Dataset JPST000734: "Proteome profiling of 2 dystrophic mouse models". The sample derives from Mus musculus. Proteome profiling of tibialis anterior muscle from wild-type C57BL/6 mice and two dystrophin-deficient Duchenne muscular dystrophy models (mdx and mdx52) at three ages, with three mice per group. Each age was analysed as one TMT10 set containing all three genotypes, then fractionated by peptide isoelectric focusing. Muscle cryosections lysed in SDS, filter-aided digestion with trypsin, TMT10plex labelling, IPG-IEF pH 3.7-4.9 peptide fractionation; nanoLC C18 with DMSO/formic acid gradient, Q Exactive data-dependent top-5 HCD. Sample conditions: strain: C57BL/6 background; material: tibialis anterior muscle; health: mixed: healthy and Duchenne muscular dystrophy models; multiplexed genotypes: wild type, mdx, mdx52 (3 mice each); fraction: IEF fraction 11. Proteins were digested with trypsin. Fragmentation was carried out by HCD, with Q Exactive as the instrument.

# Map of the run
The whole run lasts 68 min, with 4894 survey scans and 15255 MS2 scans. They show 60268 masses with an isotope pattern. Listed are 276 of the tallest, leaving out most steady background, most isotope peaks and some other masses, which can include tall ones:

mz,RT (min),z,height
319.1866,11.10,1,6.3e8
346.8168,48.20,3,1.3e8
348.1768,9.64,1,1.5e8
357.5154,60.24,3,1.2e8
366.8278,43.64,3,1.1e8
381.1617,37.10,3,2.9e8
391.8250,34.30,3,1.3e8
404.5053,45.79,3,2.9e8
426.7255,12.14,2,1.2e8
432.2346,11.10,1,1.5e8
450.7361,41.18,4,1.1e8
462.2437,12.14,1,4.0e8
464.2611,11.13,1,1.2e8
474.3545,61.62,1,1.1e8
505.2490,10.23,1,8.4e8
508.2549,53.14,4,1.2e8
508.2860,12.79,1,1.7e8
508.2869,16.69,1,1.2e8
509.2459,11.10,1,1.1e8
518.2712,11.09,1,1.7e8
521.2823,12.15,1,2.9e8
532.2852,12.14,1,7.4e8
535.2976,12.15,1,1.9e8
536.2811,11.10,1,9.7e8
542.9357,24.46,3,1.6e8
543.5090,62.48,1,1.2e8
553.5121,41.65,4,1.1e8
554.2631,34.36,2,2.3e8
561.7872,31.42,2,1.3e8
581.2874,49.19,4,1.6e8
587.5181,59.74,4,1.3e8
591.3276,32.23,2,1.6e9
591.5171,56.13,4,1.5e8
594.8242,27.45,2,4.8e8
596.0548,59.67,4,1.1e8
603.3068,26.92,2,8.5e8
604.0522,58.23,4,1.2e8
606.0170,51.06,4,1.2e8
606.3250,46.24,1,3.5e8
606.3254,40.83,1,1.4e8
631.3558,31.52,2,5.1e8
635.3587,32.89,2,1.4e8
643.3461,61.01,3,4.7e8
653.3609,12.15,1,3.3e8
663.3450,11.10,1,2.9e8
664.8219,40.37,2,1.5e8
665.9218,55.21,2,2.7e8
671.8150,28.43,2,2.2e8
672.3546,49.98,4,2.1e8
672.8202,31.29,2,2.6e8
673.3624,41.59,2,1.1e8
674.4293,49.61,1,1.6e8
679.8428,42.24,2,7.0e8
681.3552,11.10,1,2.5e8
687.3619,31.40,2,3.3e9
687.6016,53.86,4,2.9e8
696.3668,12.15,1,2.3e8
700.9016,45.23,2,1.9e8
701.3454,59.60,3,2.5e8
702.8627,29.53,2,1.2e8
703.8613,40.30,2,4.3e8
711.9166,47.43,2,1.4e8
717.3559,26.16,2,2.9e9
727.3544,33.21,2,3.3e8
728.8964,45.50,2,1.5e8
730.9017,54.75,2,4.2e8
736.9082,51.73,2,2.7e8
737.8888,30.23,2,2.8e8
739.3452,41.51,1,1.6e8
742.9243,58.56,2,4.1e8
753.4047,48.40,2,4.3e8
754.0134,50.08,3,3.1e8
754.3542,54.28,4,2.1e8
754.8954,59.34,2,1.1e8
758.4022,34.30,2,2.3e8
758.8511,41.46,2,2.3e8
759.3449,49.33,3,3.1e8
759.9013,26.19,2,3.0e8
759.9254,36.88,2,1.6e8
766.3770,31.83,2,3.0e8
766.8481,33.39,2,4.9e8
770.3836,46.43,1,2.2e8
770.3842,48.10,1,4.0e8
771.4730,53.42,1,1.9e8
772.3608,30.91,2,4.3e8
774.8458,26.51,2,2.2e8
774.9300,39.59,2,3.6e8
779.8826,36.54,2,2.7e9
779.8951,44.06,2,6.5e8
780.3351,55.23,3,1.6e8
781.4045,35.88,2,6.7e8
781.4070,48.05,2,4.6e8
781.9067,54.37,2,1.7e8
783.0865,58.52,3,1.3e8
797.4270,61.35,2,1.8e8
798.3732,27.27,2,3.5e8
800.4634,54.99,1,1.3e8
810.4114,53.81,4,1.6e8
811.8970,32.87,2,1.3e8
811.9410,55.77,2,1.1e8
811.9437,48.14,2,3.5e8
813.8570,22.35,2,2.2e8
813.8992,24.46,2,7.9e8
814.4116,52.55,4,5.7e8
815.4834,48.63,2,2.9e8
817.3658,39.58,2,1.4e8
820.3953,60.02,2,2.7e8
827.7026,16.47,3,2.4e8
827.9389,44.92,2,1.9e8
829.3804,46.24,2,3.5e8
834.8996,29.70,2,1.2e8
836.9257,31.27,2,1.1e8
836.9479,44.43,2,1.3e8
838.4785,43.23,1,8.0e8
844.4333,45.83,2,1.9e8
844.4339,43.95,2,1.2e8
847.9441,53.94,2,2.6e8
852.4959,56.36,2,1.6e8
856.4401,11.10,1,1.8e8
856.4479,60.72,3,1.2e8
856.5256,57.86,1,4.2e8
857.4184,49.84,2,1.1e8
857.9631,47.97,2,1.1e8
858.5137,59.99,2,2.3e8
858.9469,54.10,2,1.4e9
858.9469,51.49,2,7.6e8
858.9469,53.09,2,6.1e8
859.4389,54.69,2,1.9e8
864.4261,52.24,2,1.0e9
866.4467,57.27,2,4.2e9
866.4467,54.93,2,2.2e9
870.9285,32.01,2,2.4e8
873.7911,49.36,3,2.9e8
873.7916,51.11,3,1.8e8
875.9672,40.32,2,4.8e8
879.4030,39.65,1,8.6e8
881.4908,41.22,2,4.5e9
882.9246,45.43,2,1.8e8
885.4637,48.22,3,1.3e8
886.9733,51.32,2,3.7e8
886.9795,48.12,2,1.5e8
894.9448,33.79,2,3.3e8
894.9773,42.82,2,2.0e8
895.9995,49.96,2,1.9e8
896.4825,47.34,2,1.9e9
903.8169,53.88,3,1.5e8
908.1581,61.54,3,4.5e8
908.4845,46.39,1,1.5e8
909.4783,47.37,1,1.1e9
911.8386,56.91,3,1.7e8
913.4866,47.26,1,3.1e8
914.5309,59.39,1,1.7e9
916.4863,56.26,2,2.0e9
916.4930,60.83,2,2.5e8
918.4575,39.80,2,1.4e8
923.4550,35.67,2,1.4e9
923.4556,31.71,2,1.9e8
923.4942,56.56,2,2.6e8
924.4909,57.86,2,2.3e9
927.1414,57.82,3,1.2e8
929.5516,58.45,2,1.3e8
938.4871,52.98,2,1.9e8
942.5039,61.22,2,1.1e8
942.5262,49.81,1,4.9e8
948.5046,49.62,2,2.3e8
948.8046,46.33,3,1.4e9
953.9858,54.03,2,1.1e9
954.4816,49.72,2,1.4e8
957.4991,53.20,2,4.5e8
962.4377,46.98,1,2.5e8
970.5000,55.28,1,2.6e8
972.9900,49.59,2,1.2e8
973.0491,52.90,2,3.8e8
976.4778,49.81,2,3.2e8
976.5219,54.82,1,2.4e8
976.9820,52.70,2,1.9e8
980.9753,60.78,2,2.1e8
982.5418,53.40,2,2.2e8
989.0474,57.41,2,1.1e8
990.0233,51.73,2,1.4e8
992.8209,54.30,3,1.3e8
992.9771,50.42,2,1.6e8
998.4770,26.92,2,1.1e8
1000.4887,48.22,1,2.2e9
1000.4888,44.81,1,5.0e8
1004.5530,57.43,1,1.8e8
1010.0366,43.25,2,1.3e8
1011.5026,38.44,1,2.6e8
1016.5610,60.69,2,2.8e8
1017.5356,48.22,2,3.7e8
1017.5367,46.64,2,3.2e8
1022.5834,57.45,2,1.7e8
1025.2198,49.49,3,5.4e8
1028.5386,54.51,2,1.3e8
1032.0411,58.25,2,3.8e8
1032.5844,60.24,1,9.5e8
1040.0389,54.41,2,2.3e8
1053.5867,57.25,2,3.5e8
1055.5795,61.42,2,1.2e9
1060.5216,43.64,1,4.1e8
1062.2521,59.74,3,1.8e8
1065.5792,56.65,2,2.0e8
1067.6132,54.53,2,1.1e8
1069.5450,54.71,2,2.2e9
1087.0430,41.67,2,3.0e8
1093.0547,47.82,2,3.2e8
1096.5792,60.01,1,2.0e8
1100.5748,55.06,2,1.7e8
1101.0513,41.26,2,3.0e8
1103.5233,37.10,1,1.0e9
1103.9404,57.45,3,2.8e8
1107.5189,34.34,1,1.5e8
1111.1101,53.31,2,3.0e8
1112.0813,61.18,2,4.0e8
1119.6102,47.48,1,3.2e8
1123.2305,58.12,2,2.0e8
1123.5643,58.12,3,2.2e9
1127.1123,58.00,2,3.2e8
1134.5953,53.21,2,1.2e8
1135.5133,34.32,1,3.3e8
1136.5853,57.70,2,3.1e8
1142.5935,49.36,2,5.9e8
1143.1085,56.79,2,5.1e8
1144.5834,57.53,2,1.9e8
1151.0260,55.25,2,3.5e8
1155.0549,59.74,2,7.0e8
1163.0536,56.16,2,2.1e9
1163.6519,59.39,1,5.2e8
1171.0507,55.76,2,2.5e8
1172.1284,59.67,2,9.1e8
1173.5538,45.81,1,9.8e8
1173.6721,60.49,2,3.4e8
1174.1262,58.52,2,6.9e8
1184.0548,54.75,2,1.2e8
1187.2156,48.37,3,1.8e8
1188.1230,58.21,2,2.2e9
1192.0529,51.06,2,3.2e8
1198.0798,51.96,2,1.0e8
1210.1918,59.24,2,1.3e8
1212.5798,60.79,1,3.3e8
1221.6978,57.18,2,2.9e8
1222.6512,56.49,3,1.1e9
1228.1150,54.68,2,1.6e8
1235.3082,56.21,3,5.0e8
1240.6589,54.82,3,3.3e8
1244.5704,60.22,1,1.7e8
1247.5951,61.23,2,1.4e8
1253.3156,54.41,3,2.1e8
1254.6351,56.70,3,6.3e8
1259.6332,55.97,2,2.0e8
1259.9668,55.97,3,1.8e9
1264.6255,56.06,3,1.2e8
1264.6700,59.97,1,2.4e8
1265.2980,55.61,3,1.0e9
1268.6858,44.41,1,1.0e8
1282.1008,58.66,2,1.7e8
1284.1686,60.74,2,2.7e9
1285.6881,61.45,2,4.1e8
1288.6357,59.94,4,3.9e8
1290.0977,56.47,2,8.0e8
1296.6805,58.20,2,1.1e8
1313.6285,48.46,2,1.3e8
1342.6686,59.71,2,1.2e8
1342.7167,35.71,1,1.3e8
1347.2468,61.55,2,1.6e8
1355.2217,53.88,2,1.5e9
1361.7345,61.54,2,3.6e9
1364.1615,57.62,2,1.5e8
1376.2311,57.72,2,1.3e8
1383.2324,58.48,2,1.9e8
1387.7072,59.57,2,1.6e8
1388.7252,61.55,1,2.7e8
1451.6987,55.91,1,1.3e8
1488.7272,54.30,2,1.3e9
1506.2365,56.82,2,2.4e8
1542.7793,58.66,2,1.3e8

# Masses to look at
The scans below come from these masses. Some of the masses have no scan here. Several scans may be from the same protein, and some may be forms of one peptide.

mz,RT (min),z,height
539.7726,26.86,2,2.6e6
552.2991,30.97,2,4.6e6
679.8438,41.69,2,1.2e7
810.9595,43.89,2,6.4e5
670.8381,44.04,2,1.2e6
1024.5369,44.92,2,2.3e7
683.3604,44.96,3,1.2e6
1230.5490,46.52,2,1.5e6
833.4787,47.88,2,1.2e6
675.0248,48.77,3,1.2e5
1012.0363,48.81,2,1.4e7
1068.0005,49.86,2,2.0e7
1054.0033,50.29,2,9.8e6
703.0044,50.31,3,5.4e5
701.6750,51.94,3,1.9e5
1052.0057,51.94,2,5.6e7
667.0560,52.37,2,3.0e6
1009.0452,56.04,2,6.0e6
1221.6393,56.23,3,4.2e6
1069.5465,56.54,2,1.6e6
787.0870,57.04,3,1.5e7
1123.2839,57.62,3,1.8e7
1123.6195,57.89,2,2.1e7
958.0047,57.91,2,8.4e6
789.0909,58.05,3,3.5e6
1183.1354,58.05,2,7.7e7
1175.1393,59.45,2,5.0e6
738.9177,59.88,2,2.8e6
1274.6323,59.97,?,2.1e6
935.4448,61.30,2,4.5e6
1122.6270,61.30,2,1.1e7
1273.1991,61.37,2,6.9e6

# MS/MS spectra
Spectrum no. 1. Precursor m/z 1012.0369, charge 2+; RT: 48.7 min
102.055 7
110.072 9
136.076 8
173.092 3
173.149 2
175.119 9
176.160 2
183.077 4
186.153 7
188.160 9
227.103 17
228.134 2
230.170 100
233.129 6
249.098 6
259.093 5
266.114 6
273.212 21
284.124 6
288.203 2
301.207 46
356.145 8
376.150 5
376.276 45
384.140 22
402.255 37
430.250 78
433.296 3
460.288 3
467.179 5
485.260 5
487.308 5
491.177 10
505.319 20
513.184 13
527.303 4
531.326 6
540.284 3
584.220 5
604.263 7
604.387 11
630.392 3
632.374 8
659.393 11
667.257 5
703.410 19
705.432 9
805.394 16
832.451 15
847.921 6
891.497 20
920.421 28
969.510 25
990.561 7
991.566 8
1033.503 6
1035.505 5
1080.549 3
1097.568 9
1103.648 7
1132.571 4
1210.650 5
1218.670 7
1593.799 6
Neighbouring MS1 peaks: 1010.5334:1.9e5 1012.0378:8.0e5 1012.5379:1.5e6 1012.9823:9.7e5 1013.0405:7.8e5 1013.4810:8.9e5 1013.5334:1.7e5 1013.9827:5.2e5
Peak identities: 102.055 is E immonium, 136.076 is Y immonium, 227.103 is internal EP, 230.170 is tag ion, 273.212 is a1, 301.207 is b1, 376.150 is internal PYD, 376.276 is y1, 402.255 is a2, 430.250 is b2, 487.308 is y2-H2O, 491.177 is internal PYDD, 505.319 is y2, 527.303 is b3, 604.263 is internal PYDDI, 604.387 is y3, 705.432 is y4, 805.394 is b5, 891.497 is y6, 920.421 is b6, 990.561 is y7, 991.566 is y7 M+1, 1033.503 is b7, 1103.648 is y8, 1132.571 is b8, 1218.670 is y9
ID: (tmt)-AEPYDDIVGETVEK(tmt) (0.99)
Protein: Microtubule-associated protein 4 (Map4, P27546)

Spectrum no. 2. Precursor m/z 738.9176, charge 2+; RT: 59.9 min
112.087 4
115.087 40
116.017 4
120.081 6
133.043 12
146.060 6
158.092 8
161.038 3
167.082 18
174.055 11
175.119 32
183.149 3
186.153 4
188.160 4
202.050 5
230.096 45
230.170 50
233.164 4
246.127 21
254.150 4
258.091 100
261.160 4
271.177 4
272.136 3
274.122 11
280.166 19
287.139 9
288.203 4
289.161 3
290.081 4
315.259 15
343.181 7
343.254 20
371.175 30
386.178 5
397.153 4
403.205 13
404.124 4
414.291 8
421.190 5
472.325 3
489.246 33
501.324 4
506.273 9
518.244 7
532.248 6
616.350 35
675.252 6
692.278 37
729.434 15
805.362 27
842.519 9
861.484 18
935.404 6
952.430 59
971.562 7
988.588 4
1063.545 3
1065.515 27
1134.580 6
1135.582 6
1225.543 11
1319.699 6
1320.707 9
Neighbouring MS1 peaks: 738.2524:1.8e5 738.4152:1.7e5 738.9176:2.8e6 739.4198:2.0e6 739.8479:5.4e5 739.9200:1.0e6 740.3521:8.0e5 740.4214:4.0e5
Peak identities: 112.087 is R-NH3 immonium, 158.092 is y1-NH3, 175.119 is y1, 230.170 is tag ion, 271.177 is y2-NH3, 288.203 is y2, 315.259 is a1, 343.254 is b1, 414.291 is b2, 489.246 is y3-NH3, 501.324 is b3, 506.273 is y3, 616.350 is b4, 729.434 is b5, 842.519 is b6, 861.484 is y6, 971.562 is b7, 1063.545 is y8, 1134.580 is y9, 1135.582 is y9 M+1
ID: (tmt)-LASDLLEW(diox)IR (0.90)
Protein: Alpha-actinin-1 (Actn1, Q7TPR4) (or a close relative)

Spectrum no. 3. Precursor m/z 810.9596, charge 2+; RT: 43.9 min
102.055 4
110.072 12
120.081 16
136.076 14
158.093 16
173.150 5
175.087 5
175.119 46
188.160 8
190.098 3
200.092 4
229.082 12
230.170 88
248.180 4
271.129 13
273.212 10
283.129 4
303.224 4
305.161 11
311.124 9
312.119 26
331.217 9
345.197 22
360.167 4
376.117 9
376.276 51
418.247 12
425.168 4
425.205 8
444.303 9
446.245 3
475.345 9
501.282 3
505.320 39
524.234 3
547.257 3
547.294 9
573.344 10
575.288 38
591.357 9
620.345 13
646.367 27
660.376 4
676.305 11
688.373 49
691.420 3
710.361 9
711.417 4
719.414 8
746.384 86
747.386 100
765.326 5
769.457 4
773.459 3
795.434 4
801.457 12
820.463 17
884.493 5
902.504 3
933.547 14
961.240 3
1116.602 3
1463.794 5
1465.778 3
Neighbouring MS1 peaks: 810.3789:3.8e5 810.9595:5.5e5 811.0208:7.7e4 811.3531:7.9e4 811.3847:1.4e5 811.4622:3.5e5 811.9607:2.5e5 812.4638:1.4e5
Peak identities: 102.055 is E immonium, 230.170 is tag ion, 345.197 is b1, 376.276 is y1, 418.247 is a2, 446.245 is b2, 505.320 is y2, 547.294 is a3, 575.288 is b3, 620.345 is y3, 660.376 is a4, 688.373 is b4, 719.414 is y4, 773.459 is a5, 801.457 is b5, 820.463 is y5, 884.493 is b6-H2O, 902.504 is b6, 933.547 is y6, 1116.602 is b8
ID: (tmt)-DTQ(deam)LITVDEK(tmt) (0.99)
Protein: NADH dehydrogenase [ubiquinone] iron-sulfur protein 4, mitochondrial (Ndufs4, Q9CXZ1)

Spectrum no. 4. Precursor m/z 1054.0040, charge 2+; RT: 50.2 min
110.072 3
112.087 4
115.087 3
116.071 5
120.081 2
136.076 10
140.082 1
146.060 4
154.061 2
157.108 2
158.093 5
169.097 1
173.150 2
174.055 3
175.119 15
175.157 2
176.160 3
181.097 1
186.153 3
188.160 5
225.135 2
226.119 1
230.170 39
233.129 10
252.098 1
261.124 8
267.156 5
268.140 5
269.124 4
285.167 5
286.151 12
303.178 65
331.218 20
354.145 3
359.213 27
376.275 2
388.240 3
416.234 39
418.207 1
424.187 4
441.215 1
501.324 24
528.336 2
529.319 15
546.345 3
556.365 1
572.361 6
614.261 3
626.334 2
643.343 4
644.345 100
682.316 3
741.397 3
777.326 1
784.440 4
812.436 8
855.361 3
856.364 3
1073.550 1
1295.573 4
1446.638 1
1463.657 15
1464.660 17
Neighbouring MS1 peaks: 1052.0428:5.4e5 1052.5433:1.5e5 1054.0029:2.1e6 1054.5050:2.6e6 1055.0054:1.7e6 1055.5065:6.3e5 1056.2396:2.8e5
Peak identities: 112.087 is R-NH3 immonium, 136.076 is Y immonium, 157.108 is y1-H2O, 158.093 is y1-NH3, 169.097 is internal PA, 175.119 is y1, 230.170 is tag ion, 233.129 is internal PY-CO, 261.124 is internal PY, 285.167 is y2-H2O, 286.151 is y2-NH3, 303.178 is y2, 331.218 is a1, 354.145 is internal YW(kyn), 359.213 is b1, 388.240 is a2, 416.234 is b2, 418.207 is y3, 424.187 is internal PYY, 501.324 is a3, 529.319 is b3, 614.261 is internal PYYW(kyn), 626.334 is b4-H2O, 644.345 is b4, 682.316 is y5, 741.397 is b5, 777.326 is internal PYYW(kyn)Y, 784.440 is a6, 812.436 is b6, 855.361 is y6-NH3, 856.364 is y6-NH3 M+1, 1295.573 is y9, 1446.638 is y11-NH3, 1463.657 is y11, 1464.660 is y11 M+1
ID: (tmt)-EGIDPAPYYW(kyn)YTDQR (0.90)
Protein: Asparagine--tRNA ligase, cytoplasmic (Nars1, Q8BP47)

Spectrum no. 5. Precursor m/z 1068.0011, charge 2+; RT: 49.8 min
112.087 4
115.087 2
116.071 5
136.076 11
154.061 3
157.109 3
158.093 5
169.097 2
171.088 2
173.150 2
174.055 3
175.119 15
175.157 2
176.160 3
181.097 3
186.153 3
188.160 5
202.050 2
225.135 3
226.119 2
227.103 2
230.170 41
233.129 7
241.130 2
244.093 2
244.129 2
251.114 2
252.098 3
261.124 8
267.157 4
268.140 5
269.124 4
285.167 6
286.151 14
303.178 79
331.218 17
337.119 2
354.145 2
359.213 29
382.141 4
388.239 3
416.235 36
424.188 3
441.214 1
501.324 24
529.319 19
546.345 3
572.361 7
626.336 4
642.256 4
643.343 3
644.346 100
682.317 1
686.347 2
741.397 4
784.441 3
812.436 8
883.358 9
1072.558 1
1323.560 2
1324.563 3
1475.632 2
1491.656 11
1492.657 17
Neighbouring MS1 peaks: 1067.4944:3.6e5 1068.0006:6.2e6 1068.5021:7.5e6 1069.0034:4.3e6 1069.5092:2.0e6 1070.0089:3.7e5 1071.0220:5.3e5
Compared with scan 4, the neutral mass is about 27.99 Da heavier. Recurring here: that scan's b2, b3, b4, b5, b6, y1, y2 and y5. Moved by the same mass: that scan's y9 to 1323.560, y11 to 1491.656.
Peak identities: 112.087 is R-NH3 immonium, 136.076 is Y immonium, 157.109 is y1-H2O, 158.093 is y1-NH3, 169.097 is internal PA, 175.119 is y1, 230.170 is tag ion, 233.129 is internal PY-CO, 244.093 is internal DQ, 261.124 is internal PY, 285.167 is y2-H2O, 286.151 is y2-NH3, 303.178 is y2, 331.218 is a1, 354.145 is internal YW(diox)-CO, 359.213 is b1, 382.141 is internal YW(diox), 388.239 is a2, 416.235 is b2, 424.188 is internal PYY, 501.324 is a3, 529.319 is b3, 626.336 is b4-H2O, 642.256 is internal PYYW(diox), 644.346 is b4, 682.317 is y5, 741.397 is b5, 784.441 is a6, 812.436 is b6, 883.358 is y6-NH3, 1072.558 is b8, 1323.560 is y9, 1324.563 is y9 M+1, 1491.656 is y11, 1492.657 is y11 M+1
ID: (tmt)-EGIDPAPYYW(diox)YTDQR (0.90)
Protein: Asparagine--tRNA ligase, cytoplasmic (Nars1, Q8BP47)

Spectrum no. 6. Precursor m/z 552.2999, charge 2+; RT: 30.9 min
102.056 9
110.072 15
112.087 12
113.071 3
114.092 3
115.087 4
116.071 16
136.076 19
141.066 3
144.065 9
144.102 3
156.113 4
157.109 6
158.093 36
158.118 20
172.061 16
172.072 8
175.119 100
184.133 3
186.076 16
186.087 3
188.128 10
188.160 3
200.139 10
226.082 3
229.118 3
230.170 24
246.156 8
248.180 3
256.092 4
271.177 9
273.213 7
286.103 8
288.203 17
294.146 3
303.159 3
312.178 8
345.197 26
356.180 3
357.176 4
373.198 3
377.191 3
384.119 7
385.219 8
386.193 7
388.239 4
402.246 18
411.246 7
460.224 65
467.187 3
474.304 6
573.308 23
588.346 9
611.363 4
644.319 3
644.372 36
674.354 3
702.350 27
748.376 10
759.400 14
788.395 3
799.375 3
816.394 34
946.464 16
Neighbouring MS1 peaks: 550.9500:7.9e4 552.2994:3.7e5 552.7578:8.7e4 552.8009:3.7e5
Peak identities: 102.056 is E immonium, 112.087 is R-NH3 immonium, 157.109 is y1-H2O, 158.093 is y1-NH3, 175.119 is y1, 229.118 is internal DL, 230.170 is tag ion, 271.177 is y2-NH3, 288.203 is y2, 345.197 is b1, 357.176 is internal LEN, 385.219 is y3-NH3, 402.246 is y3, 460.224 is b2, 573.308 is b3, 644.372 is y5, 674.354 is a4, 702.350 is b4, 759.400 is y6, 788.395 is a5, 799.375 is b5-NH3, 816.394 is b5
ID: (tmt)-DDLENIR (0.98)
Protein: Integrin beta-5 (Itgb5, O70309)

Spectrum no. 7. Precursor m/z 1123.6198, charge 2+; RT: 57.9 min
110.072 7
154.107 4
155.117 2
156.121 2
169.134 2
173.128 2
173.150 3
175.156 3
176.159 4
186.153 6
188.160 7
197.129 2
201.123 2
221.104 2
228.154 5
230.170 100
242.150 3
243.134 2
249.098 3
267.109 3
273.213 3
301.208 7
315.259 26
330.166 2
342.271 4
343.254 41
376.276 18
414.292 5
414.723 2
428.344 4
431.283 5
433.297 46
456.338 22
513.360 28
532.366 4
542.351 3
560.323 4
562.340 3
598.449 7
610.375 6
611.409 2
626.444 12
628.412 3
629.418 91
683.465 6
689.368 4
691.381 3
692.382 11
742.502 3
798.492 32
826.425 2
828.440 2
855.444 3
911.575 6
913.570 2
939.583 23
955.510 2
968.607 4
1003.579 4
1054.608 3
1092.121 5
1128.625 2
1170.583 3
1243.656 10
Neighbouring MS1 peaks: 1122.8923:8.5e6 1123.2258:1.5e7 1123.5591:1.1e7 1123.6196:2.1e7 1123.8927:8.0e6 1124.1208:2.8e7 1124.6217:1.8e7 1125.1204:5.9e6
Peak identities: 169.134 is internal PV-CO, 197.129 is internal PV, 230.170 is tag ion, 315.259 is a1, 343.254 is b1, 376.276 is y1, 428.344 is a2, 433.297 is y2, 456.338 is b2, 513.360 is b3, 532.366 is y3, 598.449 is a4, 611.409 is y4-H2O, 626.444 is b4, 629.418 is y4, 683.465 is b5, 742.502 is y5, 798.492 is b6, 911.575 is b7, 939.583 is y8-CH4SO, 1003.579 is y8, 1054.608 is y9-CH4SO, 1128.625 is b9, 1243.656 is b10
ID: (tmt)-ILGLGDLGC(cam)N(deam)GM(ox)GIPVGK(tmt) (0.90)
Protein: NADP-dependent malic enzyme (Me1, P06801)

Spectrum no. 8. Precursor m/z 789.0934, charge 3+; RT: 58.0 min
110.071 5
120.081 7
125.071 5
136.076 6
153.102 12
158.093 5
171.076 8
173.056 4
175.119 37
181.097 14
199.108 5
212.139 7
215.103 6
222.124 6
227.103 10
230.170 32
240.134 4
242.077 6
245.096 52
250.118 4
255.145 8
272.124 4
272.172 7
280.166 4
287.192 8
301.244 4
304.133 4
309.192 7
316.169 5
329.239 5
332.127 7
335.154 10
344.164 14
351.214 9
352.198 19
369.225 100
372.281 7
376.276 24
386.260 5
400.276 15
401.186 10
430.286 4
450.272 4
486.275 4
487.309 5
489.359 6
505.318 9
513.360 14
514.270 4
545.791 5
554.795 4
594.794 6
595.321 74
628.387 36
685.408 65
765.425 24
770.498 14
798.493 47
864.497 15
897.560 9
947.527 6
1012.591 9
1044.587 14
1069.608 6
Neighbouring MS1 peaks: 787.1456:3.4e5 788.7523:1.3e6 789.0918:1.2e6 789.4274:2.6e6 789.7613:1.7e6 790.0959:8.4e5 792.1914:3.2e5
Peak identities: 158.093 is y1-NH3, 173.056 is internal DG, 175.119 is y1, 181.097 is internal TP-H2O, 199.108 is internal TP, 215.103 is internal VN(deam), 227.103 is internal PE, 230.170 is tag ion, 245.096 is internal PM(ox), 255.145 is y2-NH3, 272.124 is internal VN(deam)G, 272.172 is y2, 287.192 is b1, 304.133 is internal M(ox)VG, 344.164 is internal PM(ox)V, 351.214 is y3-H2O, 352.198 is y3-NH3, 369.225 is y3, 372.281 is a2, 400.276 is b2, 401.186 is internal PM(ox)VG, 513.360 is b3, 514.270 is internal PM(ox)VGI, 545.791 is y10-H2O++, 554.795 is y10++, 595.321 is y5, 628.387 is b4, 685.408 is b5, 765.425 is y7, 770.498 is a6, 798.493 is b6, 864.497 is y8, 897.560 is b7, 947.527 is y9-CH4SO, 1012.591 is b8, 1044.587 is y10-CH4SO, 1069.608 is b9
ID: (tmt)-GLLDGLVN(deam)GSTPM(ox)VGIPEPPR (0.95)
Protein: Synaptopodin 2-like protein (Synpo2l, Q8BWB1)

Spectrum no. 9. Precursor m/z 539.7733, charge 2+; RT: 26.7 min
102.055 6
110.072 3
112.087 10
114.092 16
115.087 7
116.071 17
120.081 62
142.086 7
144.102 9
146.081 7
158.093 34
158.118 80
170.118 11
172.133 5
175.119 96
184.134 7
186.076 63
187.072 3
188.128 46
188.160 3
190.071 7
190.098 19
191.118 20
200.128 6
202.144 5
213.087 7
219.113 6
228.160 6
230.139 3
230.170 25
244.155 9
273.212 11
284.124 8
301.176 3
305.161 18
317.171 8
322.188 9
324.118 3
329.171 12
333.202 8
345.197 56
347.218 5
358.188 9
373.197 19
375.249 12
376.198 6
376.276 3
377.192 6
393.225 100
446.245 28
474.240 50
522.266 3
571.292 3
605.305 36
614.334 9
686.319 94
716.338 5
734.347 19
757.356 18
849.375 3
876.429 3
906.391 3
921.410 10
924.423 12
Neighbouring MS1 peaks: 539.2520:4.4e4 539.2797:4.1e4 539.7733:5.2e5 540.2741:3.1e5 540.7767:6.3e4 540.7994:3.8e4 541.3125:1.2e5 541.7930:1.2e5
Peak identities: 102.055 is E immonium, 112.087 is R-NH3 immonium, 120.081 is F immonium, 158.093 is y1-NH3, 175.119 is y1, 187.072 is internal DA, 191.118 is internal AF-CO, 213.087 is internal PD, 219.113 is internal AF, 230.170 is tag ion, 284.124 is internal PDA, 305.161 is y2-NH3, 322.188 is y2, 345.197 is b1, 376.198 is y3-NH3, 393.225 is y3, 446.245 is a2, 474.240 is b2, 571.292 is b3, 605.305 is y5, 686.319 is b4, 716.338 is y6-H2O, 734.347 is y6, 757.356 is b5
ID: (tmt)-DEPDAFR (0.98)
Protein: Prolyl 4-hydroxylase subunit alpha-1 (P4ha1, Q60715)

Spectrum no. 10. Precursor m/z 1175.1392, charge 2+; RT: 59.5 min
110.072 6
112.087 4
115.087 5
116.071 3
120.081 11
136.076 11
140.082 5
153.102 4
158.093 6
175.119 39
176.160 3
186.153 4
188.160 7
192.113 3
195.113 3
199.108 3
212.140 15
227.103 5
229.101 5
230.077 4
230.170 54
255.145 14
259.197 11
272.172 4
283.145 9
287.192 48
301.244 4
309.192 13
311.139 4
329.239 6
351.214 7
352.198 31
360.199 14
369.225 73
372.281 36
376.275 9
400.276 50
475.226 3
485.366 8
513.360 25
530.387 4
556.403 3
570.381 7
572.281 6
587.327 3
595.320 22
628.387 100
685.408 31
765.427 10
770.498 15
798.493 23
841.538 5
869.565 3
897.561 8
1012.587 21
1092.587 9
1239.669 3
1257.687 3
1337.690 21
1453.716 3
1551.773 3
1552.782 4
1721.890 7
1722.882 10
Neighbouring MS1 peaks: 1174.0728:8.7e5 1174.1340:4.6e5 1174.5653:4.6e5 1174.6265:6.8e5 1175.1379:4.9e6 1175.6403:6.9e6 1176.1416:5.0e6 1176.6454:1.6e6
Relative to scan 8, the neutral mass is about 15.99 Da lighter. Shared peaks include scan 8's b6, b7, b8, y1, y2, y3, y5 and y7.
Peak identities: 112.087 is R-NH3 immonium, 158.093 is y1-NH3, 175.119 is y1, 195.113 is internal PP, 199.108 is internal TP, 227.103 is internal PE, 229.101 is internal PM, 230.170 is tag ion, 255.145 is y2-NH3, 259.197 is a1, 272.172 is y2, 287.192 is b1, 351.214 is y3-H2O, 352.198 is y3-NH3, 369.225 is y3, 372.281 is a2, 400.276 is b2, 485.366 is a3, 513.360 is b3, 595.320 is y5, 628.387 is b4, 685.408 is b5, 765.427 is y7, 770.498 is a6, 798.493 is b6, 869.565 is a7, 897.561 is b7, 1012.587 is b8, 1092.587 is y10, 1239.669 is b11-H2O, 1257.687 is b11, 1337.690 is y13, 1551.773 is y15, 1552.782 is y15 M+1, 1721.890 is y17, 1722.882 is y17 M+1
ID: (tmt)-GLLDGLVN(deam)GSTPMVGIPEPPR (0.99)
Protein: Synaptopodin 2-like protein (Synpo2l, Q8BWB1)

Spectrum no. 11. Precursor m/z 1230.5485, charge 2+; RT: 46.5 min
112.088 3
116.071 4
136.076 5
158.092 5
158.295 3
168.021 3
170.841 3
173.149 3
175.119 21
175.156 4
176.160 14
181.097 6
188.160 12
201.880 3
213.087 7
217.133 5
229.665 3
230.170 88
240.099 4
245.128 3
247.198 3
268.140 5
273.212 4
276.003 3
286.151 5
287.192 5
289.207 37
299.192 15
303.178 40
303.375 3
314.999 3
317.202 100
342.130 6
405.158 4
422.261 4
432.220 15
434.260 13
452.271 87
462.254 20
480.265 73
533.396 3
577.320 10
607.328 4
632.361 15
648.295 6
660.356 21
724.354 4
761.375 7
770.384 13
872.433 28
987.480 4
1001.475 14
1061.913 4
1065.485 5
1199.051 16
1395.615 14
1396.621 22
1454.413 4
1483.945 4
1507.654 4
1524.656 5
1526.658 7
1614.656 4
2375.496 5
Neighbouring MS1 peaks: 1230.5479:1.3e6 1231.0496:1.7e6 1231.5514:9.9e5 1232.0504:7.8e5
Peak identities: 112.088 is R-NH3 immonium, 136.076 is Y immonium, 158.092 is y1-NH3, 175.119 is y1, 213.087 is internal PD, 217.133 is internal PF-CO, 230.170 is tag ion, 245.128 is internal PF, 286.151 is y2-NH3, 289.207 is a1, 303.178 is y2, 317.202 is b1, 342.130 is internal PDE, 405.158 is internal PFC(cam), 432.220 is y3, 452.271 is a2, 462.254 is b2-H2O, 480.265 is b2, 577.320 is b3, 648.295 is y5, 660.356 is b4-CH4SO, 724.354 is b4, 761.375 is y6, 872.433 is b6-CH4SO, 1001.475 is b7-CH4SO, 1065.485 is b7, 1395.615 is y11, 1396.621 is y11 M+1, 1524.656 is y12
ID: (tmt)-SYPM(ox)PDEPFC(cam)TELSEEQR (0.99)
Protein: Cytochrome c oxidase subunit 4 isoform 2, mitochondrial (Cox4i2, Q91W29)

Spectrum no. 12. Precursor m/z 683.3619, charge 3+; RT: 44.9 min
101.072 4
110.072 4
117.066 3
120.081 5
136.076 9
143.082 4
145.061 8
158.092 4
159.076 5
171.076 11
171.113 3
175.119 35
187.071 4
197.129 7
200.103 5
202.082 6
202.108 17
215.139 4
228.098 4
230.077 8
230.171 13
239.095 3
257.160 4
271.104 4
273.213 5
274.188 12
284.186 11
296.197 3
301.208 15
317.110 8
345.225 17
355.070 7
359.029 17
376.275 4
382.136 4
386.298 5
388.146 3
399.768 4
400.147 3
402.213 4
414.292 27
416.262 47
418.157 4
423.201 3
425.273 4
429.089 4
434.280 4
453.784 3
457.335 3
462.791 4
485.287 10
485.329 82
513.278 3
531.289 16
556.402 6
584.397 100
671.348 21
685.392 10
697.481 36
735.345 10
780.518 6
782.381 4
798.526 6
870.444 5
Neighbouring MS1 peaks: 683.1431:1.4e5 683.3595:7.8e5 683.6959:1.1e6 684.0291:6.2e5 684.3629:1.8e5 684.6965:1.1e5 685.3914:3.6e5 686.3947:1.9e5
Peak identities: 101.072 is Q immonium, 117.066 is internal SG-CO, 143.082 is internal AA, 145.061 is internal SG, 158.092 is y1-NH3, 159.076 is internal DA-CO, 171.113 is internal AV, 175.119 is y1, 187.071 is internal DA, 197.129 is internal LT-H2O, 200.103 is internal AQ, 202.082 is internal SGG, 215.139 is internal LT, 230.077 is internal GGD, 230.171 is tag ion, 257.160 is y2-NH3, 273.213 is a1, 274.188 is y2, 301.208 is b1, 317.110 is internal SGGD, 345.225 is y3, 386.298 is a2, 414.292 is b2, 416.262 is y4, 457.335 is a3, 485.329 is b3, 531.289 is y5, 556.402 is a4, 584.397 is b4, 671.348 is y7-CH4SO, 697.481 is b5, 735.345 is y7, 780.518 is b6-H2O, 782.381 is y16++, 798.526 is b6, 870.444 is y9-CH4SO
ID: (tmt)-AIAVLTSGGDAQGM(ox)N(deam)AAVR (0.99)
Protein: ATP-dependent 6-phosphofructokinase, muscle type (Pfkm, P47857)

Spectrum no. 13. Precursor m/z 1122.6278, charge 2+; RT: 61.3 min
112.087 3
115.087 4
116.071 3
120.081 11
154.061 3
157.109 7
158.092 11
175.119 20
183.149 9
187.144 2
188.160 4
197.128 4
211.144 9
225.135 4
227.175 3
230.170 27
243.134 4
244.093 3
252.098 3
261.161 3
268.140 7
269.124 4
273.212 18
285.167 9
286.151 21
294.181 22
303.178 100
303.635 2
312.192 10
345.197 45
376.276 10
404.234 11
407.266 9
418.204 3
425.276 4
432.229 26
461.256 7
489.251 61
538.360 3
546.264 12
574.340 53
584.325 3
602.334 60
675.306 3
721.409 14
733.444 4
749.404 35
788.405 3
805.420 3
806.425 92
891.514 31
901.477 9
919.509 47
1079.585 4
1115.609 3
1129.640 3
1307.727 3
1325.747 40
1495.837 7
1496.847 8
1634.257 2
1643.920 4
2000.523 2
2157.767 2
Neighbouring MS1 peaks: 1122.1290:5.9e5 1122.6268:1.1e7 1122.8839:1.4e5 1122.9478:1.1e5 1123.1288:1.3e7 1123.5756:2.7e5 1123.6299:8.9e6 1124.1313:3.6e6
Peak identities: 112.087 is R-NH3 immonium, 120.081 is F immonium, 157.109 is y1-H2O, 158.092 is y1-NH3, 175.119 is y1, 183.149 is internal IP-CO, 211.144 is internal IP, 227.175 is internal IL, 230.170 is tag ion, 243.134 is internal LE, 244.093 is internal QD, 261.161 is internal LF, 285.167 is y2-H2O, 286.151 is y2-NH3, 294.181 is internal PLT-H2O, 303.178 is y2, 312.192 is internal PLT, 345.197 is b1, 404.234 is a2, 418.204 is y3, 425.276 is internal IPLT, 432.229 is b2, 461.256 is a3, 489.251 is b3, 538.360 is internal PLTIL, 546.264 is y4, 574.340 is a4, 584.325 is b4-H2O, 602.334 is b4, 675.306 is y5, 721.409 is a5, 749.404 is b5, 806.425 is b6, 891.514 is a7, 901.477 is y7, 919.509 is b7, 1115.609 is y9, 1129.640 is b9, 1307.727 is y11-H2O, 1325.747 is y11, 1495.837 is y13, 1496.847 is y13 M+1
ID: (tmt)-DSGLFGIPLTILLEQDQR (0.99)
Protein: Rho GTPase-activating protein 18 (Arhgap18, Q8K0Q5)

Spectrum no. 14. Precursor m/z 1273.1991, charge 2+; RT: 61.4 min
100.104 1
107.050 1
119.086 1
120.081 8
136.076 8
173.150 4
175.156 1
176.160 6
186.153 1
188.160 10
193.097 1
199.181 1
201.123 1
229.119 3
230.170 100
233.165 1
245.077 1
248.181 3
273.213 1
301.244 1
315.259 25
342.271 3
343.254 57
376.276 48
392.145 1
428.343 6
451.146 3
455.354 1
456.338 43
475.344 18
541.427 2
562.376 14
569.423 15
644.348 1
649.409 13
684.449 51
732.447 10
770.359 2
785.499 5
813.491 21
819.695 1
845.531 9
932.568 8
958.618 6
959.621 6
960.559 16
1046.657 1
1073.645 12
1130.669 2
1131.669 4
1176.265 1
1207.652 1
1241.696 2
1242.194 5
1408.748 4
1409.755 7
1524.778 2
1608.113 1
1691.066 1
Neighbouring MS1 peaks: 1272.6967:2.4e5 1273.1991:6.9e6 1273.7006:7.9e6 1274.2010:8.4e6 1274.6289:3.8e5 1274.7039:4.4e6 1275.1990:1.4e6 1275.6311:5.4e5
Peak identities: 120.081 is F immonium, 136.076 is Y immonium, 201.123 is internal LD-CO, 229.119 is internal LD, 230.170 is tag ion, 245.077 is internal DE, 315.259 is a1, 343.254 is b1, 376.276 is y1, 392.145 is internal DEF, 428.343 is a2, 451.146 is internal GYDD, 456.338 is b2, 475.344 is y2, 541.427 is a3, 562.376 is y3, 569.423 is b3, 649.409 is y4, 684.449 is b4, 732.447 is y5-CH4SO, 785.499 is a5, 813.491 is b5, 845.531 is y6-CH4SO, 932.568 is a6, 958.618 is y7-CH4SO, 959.621 is y7-CH4SO M+1, 960.559 is b6, 1073.645 is b7, 1130.669 is b8, 1408.748 is b10
ID: (tmt)-LLLDEFLGYDDILM(ox)SSVK(tmt) (0.99)
Protein: Membralin (Tmem259, Q8CIV2)

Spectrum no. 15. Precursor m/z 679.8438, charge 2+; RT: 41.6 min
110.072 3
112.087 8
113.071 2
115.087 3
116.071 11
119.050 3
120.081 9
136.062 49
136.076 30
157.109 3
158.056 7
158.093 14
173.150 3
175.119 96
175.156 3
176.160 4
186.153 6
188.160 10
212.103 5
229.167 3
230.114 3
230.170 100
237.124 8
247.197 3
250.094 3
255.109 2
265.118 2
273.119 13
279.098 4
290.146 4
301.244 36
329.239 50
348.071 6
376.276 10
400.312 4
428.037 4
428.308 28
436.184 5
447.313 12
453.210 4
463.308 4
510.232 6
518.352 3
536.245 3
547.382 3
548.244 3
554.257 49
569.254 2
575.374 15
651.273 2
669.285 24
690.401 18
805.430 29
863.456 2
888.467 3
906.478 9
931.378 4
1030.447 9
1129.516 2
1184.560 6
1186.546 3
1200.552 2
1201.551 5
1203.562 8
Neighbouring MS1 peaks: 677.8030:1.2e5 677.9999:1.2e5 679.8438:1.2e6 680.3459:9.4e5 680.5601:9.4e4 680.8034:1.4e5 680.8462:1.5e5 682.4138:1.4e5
Peak identities: 112.087 is R-NH3 immonium, 120.081 is F immonium, 136.076 is Y immonium, 157.109 is y1-H2O, 158.093 is y1-NH3, 175.119 is y1, 230.170 is tag ion, 237.124 is internal TY-CO, 265.118 is internal TY, 273.119 is y2-NH3, 279.098 is internal YD, 290.146 is y2, 301.244 is a1, 329.239 is b1, 400.312 is a2, 428.308 is b2, 436.184 is y3-NH3, 453.210 is y3, 536.245 is y4-H2O, 547.382 is a3, 554.257 is y4, 575.374 is b3, 651.273 is y5-H2O, 669.285 is y5, 690.401 is b4, 805.430 is b5, 888.467 is b6-H2O, 906.478 is b6, 931.378 is y7, 1030.447 is y8, 1184.560 is b8
ID: (tmt)-VVFDDTYDR (0.99)
Protein: Carbonic anhydrase 3 (Ca3, P16015)

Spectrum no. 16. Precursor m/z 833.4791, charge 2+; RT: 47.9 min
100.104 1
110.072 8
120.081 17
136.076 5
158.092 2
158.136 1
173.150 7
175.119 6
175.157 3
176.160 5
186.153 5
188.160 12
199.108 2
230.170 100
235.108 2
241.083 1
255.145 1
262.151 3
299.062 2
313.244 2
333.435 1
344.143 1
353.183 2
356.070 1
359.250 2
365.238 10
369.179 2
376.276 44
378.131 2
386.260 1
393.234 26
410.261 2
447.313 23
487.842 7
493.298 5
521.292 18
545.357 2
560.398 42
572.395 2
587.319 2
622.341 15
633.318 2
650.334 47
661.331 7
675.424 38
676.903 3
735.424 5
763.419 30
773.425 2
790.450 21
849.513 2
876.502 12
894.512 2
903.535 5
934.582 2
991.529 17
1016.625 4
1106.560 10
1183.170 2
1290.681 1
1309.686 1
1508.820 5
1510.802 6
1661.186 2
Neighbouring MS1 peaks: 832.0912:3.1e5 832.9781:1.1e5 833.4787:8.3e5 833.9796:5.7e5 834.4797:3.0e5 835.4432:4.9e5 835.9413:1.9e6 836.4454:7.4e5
Peak identities: 136.076 is Y immonium, 230.170 is tag ion, 344.143 is internal IN(deam)D, 359.250 is y1-NH3, 365.238 is a1, 376.276 is y1, 393.234 is b1, 447.313 is y2, 493.298 is a2, 521.292 is b2, 560.398 is y3, 622.341 is a3, 650.334 is b3, 675.424 is y4, 735.424 is a4, 763.419 is b4, 773.425 is y5-NH3, 790.450 is y5, 876.502 is b5, 903.535 is y6, 991.529 is b6, 1016.625 is y7, 1106.560 is b7, 1290.681 is b9
ID: (tmt)-YQELIN(deam)DIAK(tmt) (0.99)
Protein: Ras GTPase-activating-like protein IQGAP1 (Iqgap1, Q9JKF1)

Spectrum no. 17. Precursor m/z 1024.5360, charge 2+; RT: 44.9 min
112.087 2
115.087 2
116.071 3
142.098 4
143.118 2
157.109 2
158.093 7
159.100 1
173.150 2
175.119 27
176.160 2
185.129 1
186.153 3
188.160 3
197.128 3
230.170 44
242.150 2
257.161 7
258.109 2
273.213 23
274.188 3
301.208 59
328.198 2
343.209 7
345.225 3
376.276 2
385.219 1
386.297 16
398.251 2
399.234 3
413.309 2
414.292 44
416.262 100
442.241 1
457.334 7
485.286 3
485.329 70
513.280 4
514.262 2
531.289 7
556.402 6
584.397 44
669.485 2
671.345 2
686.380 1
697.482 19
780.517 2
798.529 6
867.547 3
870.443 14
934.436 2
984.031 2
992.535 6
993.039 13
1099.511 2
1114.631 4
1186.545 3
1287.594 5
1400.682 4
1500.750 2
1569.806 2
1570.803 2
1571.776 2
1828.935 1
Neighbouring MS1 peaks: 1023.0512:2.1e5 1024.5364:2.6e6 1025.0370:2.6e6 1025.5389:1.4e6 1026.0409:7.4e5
The same neutral mass as scan 12, at another charge and at about the same time. Recurring here: that scan's b4, b5, b6, y1, y2, y3, y4 and y5.
Peak identities: 112.087 is R-NH3 immonium, 157.109 is y1-H2O, 158.093 is y1-NH3, 175.119 is y1, 185.129 is internal IA, 230.170 is tag ion, 242.150 is internal AAV, 257.161 is y2-NH3, 258.109 is internal N(deam)AA, 273.213 is a1, 274.188 is y2, 301.208 is b1, 328.198 is y3-NH3, 345.225 is y3, 386.297 is a2, 398.251 is y4-H2O, 399.234 is y4-NH3, 414.292 is b2, 416.262 is y4, 457.334 is a3, 485.329 is b3, 514.262 is y5-NH3, 531.289 is y5, 556.402 is a4, 584.397 is b4, 669.485 is a5, 671.345 is y7-CH4SO, 697.482 is b5, 780.517 is b6-H2O, 798.529 is b6, 867.547 is b7-H2O, 870.443 is y9-CH4SO, 934.436 is y9, 992.535 is prec-CH4SO++, 993.039 is prec-CH4SO++ M+1, 1099.511 is y12-CH4SO, 1114.631 is b10, 1186.545 is y13-CH4SO, 1287.594 is y14-CH4SO, 1400.682 is y15-CH4SO, 1500.750 is b14-NH3
ID: (tmt)-AIAVLTSGGDAQGM(ox)N(deam)AAVR (0.99)
Protein: ATP-dependent 6-phosphofructokinase, muscle type (Pfkm, P47857)

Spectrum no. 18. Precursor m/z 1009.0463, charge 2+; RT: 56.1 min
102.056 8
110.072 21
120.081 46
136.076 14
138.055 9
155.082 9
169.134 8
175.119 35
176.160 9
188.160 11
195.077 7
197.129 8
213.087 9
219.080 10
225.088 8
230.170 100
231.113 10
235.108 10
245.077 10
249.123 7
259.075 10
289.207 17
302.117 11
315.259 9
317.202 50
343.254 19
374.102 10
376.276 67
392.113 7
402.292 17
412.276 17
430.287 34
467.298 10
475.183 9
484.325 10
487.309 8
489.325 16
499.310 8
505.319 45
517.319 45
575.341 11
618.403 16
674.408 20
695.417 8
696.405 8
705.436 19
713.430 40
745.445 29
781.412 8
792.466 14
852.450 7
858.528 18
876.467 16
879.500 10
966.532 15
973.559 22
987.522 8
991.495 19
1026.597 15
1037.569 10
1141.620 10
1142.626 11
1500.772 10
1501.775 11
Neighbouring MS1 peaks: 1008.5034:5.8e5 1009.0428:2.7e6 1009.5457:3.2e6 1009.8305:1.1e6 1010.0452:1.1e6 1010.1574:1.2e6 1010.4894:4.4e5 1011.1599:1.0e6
Peak identities: 120.081 is F immonium, 175.119 is y1, 230.170 is tag ion, 289.207 is a1, 317.202 is b1, 402.292 is a2, 412.276 is b2-H2O, 430.287 is b2, 467.298 is y4-NH3, 475.183 is internal PFDD, 484.325 is y4, 489.325 is a3, 499.310 is b3-H2O, 517.319 is b3, 695.417 is y6-H2O, 696.405 is y6-NH3, 713.430 is y6, 876.467 is b6, 991.495 is b7, 1026.597 is y9, 1141.620 is y10, 1142.626 is y10 M+1, 1500.772 is y13, 1501.775 is y13 M+1
ID: (tmt)-SLSPFDDVVDQTPVIR (0.99)
Protein: E3 ubiquitin-protein ligase RNF213 (Rnf213, E9Q555)

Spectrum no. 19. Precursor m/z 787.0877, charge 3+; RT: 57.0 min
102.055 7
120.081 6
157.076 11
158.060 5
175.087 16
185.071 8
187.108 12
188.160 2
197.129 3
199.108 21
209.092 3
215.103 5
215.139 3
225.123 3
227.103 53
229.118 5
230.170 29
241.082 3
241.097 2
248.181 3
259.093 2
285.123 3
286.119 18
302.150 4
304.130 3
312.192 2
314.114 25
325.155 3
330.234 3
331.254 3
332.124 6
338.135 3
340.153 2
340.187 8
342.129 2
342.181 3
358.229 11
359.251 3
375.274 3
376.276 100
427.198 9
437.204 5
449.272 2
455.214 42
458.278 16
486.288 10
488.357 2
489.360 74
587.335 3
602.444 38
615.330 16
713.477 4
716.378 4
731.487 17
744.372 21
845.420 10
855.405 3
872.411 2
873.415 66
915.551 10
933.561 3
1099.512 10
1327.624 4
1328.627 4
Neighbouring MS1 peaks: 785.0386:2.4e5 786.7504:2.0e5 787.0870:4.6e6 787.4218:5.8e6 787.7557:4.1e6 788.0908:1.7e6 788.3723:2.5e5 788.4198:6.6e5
Peak identities: no ion series assigned
ID: no reliable match

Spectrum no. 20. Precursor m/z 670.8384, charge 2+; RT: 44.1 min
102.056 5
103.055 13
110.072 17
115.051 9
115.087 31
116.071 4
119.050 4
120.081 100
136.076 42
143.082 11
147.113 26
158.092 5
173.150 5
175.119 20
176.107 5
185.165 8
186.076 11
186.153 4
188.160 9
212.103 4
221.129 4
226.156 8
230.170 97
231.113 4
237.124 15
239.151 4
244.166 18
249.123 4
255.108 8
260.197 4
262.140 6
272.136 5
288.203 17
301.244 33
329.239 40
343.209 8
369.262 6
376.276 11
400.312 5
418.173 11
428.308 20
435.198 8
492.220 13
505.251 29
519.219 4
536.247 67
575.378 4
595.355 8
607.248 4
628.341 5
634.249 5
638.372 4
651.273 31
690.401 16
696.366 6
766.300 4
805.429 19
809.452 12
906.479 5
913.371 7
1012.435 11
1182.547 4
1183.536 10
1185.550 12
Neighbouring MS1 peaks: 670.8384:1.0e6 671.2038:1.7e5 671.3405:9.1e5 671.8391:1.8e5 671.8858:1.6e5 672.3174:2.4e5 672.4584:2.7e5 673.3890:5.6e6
Relative to scan 15, this peptide measures about 18.01 Da lighter. Recurring here: scan 15's b1, b2, b3, b4, b5, b6 and y1. Moved by the same mass: scan 15's y2 to 272.136, y3 to 435.198, y4 to 536.247, y5 to 651.273, y7 to 913.371.
Peak identities: 120.081 is F immonium, 136.076 is Y immonium, 158.092 is y1-NH3, 175.119 is y1, 230.170 is tag ion, 255.108 is y2-NH3, 272.136 is y2, 301.244 is a1, 329.239 is b1, 400.312 is a2, 418.173 is y3-NH3, 428.308 is b2, 435.198 is y3, 519.219 is y4-NH3, 536.247 is y4, 575.378 is b3, 634.249 is y5-NH3, 651.273 is y5, 690.401 is b4, 766.300 is y6, 805.429 is b5, 906.479 is b6, 913.371 is y7, 1012.435 is y8
ID: (tmt)-VVFDDTYD(-h2o)R (0.90)
Protein: Carbonic anhydrase 3 (Ca3, P16015)

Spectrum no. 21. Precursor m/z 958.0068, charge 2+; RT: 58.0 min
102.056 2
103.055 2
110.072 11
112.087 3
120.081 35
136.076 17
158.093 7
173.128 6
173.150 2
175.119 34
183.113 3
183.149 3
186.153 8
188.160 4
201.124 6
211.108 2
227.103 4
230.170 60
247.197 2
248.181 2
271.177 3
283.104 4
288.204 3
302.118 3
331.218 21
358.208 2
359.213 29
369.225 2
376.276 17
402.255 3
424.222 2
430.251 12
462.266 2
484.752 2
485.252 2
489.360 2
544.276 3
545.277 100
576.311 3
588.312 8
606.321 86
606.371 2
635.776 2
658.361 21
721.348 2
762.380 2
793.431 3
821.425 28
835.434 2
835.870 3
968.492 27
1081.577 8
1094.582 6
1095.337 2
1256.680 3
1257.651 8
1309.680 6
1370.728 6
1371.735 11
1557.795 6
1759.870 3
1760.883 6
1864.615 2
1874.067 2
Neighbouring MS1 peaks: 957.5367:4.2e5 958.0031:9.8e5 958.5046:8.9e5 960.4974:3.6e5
Peak identities: 102.056 is E immonium, 112.087 is R-NH3 immonium, 120.081 is F immonium, 136.076 is Y immonium, 158.093 is y1-NH3, 173.128 is internal SI-CO, 175.119 is y1, 183.113 is internal SI-H2O, 201.124 is internal SI, 230.170 is tag ion, 271.177 is y2-NH3, 288.204 is y2, 331.218 is a1, 358.208 is y3-NH3, 359.213 is b1, 402.255 is a2, 424.222 is internal IYF, 430.251 is b2, 462.266 is y4, 545.277 is b3, 588.312 is y6-H2O, 606.321 is y6, 658.361 is b4, 721.348 is y7, 793.431 is a5, 821.425 is b5, 968.492 is b6, 1081.577 is b7, 1094.582 is y10, 1257.651 is y11, 1309.680 is b9, 1370.728 is y12
ID: (tmt)-EADIYFLIDGSSSIR (0.99)
Protein: Collagen alpha-5(VI) chain (Col6a5, A6H584)

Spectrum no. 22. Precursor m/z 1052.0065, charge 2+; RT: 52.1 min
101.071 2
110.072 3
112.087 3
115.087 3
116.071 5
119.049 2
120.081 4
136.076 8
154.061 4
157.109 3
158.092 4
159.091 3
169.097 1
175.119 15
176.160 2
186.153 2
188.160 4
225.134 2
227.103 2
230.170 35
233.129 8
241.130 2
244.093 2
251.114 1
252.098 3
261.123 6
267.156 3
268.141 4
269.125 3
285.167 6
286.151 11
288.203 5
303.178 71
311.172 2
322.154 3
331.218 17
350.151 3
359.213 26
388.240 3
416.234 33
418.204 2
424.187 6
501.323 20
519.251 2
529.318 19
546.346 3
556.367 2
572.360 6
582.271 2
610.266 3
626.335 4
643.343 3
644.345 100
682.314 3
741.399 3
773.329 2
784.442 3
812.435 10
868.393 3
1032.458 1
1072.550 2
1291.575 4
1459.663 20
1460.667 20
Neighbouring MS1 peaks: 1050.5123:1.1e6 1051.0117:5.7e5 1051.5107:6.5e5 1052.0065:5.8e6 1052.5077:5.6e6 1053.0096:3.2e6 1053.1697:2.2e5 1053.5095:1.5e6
Relative to scan 4, the neutral mass is about 3.99 Da lighter. The peaks in common include that scan's b3, b4, b5, b6, y1, y2, y3 and y5. Moved by the same mass: that scan's y9 to 1291.575, y11 to 1459.663.
Peak identities: 101.071 is Q immonium, 112.087 is R-NH3 immonium, 136.076 is Y immonium, 157.109 is y1-H2O, 158.092 is y1-NH3, 159.091 is W immonium, 169.097 is internal PA, 175.119 is y1, 230.170 is tag ion, 233.129 is internal PY-CO, 244.093 is internal DQ, 261.123 is internal PY, 285.167 is y2-H2O, 286.151 is y2-NH3, 303.178 is y2, 322.154 is internal YW-CO, 331.218 is a1, 350.151 is internal YW, 359.213 is b1, 388.240 is a2, 416.234 is b2, 418.204 is y3, 424.187 is internal PYY, 501.323 is a3, 519.251 is y4, 529.318 is b3, 610.266 is internal PYYW, 626.335 is b4-H2O, 644.345 is b4, 682.314 is y5, 741.399 is b5, 773.329 is internal PYYWY, 784.442 is a6, 812.435 is b6, 868.393 is y6, 1072.550 is b8, 1291.575 is y9, 1459.663 is y11, 1460.667 is y11 M+1
ID: (tmt)-EGIDPAPYYWYTDQR (0.99)
Protein: Asparagine--tRNA ligase, cytoplasmic (Nars1, Q8BP47)

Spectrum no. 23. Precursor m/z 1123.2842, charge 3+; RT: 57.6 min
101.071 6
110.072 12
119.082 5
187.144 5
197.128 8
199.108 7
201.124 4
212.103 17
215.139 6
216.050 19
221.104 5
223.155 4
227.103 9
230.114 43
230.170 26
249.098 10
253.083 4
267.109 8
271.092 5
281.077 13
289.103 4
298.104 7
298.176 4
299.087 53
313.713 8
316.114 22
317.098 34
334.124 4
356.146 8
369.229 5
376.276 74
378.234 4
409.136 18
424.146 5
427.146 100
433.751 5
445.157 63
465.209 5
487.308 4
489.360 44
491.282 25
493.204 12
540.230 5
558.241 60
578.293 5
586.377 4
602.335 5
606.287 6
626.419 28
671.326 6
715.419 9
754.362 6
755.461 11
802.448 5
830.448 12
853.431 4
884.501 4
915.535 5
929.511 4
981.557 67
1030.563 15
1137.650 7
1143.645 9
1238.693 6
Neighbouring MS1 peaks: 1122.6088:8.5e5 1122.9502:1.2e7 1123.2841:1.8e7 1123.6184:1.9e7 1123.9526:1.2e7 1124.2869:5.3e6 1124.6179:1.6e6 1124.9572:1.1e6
Peak identities: 101.071 is Q immonium, 110.072 is H immonium, 230.170 is tag ion, 313.713 is y3++, 356.146 is internal PEE, 369.229 is y4-H2O++, 376.276 is y1, 378.234 is y4++, 433.751 is y5-H2O++, 489.360 is y2, 491.282 is y6++, 493.204 is internal PEEH, 606.287 is internal PEEHI, 626.419 is y3, 755.461 is y4, 884.501 is y5, 981.557 is y6, 1137.650 is y8, 1238.693 is y9
ID: (tmt)-DTQLITVDEK(succ)LDITTLTGVPEEHIK(tmt) with an M+1 precursor (0.40); else another sequence or form (0.60)
Protein: NADH dehydrogenase [ubiquinone] iron-sulfur protein 4, mitochondrial (Ndufs4, Q9CXZ1), if the peptide is right

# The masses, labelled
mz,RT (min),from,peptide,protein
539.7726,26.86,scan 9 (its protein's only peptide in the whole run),(tmt)-DEPDAFR,P4ha1 (rests on one peptide)
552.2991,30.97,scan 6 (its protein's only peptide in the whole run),(tmt)-DDLENIR,Itgb5 (rests on one peptide)
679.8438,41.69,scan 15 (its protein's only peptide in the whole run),(tmt)-VVFDDTYDR,Ca3 (rests on one peptide)
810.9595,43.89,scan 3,(tmt)-DTQ(deam)LITVDEK(tmt),Ndufs4
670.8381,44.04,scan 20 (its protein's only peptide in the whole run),(tmt)-VVFDDTYD(-h2o)R,Ca3 (rests on one peptide)
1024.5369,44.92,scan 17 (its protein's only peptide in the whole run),(tmt)-AIAVLTSGGDAQGM(ox)N(deam)AAVR,Pfkm (rests on one peptide)
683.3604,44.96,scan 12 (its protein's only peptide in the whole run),(tmt)-AIAVLTSGGDAQGM(ox)N(deam)AAVR,Pfkm (rests on one peptide)
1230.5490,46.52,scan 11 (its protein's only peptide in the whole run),(tmt)-SYPM(ox)PDEPFC(cam)TELSEEQR,Cox4i2 (rests on one peptide)
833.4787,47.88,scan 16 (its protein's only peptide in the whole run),(tmt)-YQELIN(deam)DIAK(tmt),Iqgap1 (rests on one peptide)
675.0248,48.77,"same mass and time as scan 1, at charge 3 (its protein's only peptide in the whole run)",(tmt)-AEPYDDIVGETVEK(tmt),Map4 (rests on one peptide)
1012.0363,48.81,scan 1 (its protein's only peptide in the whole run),(tmt)-AEPYDDIVGETVEK(tmt),Map4 (rests on one peptide)
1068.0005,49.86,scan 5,(tmt)-EGIDPAPYYW(diox)YTDQR,Nars1
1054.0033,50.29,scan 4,(tmt)-EGIDPAPYYW(kyn)YTDQR,Nars1
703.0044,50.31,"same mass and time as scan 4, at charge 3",(tmt)-EGIDPAPYYW(kyn)YTDQR,Nars1
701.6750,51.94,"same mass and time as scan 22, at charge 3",(tmt)-EGIDPAPYYWYTDQR,Nars1
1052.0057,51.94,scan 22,(tmt)-EGIDPAPYYWYTDQR,Nars1
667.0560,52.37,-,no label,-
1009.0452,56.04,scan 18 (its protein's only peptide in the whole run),(tmt)-SLSPFDDVVDQTPVIR,Rnf213 (rests on one peptide)
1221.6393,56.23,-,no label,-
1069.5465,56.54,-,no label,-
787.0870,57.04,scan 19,no label,-
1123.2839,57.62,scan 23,(tmt)-DTQLITVDEK(succ)LDITTLTGVPEEHIK(tmt) with an M+1 precursor (only a guess),"Ndufs4, if the peptide is right"
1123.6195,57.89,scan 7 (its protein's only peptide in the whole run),(tmt)-ILGLGDLGC(cam)N(deam)GM(ox)GIPVGK(tmt),Me1 (rests on one peptide)
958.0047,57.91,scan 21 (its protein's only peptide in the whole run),(tmt)-EADIYFLIDGSSSIR,Col6a5 (rests on one peptide)
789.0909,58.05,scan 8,(tmt)-GLLDGLVN(deam)GSTPM(ox)VGIPEPPR,Synpo2l
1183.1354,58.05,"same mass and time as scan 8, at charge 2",(tmt)-GLLDGLVN(deam)GSTPM(ox)VGIPEPPR,Synpo2l
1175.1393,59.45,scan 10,(tmt)-GLLDGLVN(deam)GSTPMVGIPEPPR,Synpo2l
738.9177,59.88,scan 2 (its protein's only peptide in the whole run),(tmt)-LASDLLEW(diox)IR,Actn1 (or a close relative) (rests on one peptide)
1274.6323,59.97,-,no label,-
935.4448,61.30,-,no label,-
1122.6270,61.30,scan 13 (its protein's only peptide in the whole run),(tmt)-DSGLFGIPLTILLEQDQR,Arhgap18 (rests on one peptide)
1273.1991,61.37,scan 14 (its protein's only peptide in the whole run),(tmt)-LLLDEFLGYDDILM(ox)SSVK(tmt),Tmem259 (rests on one peptide)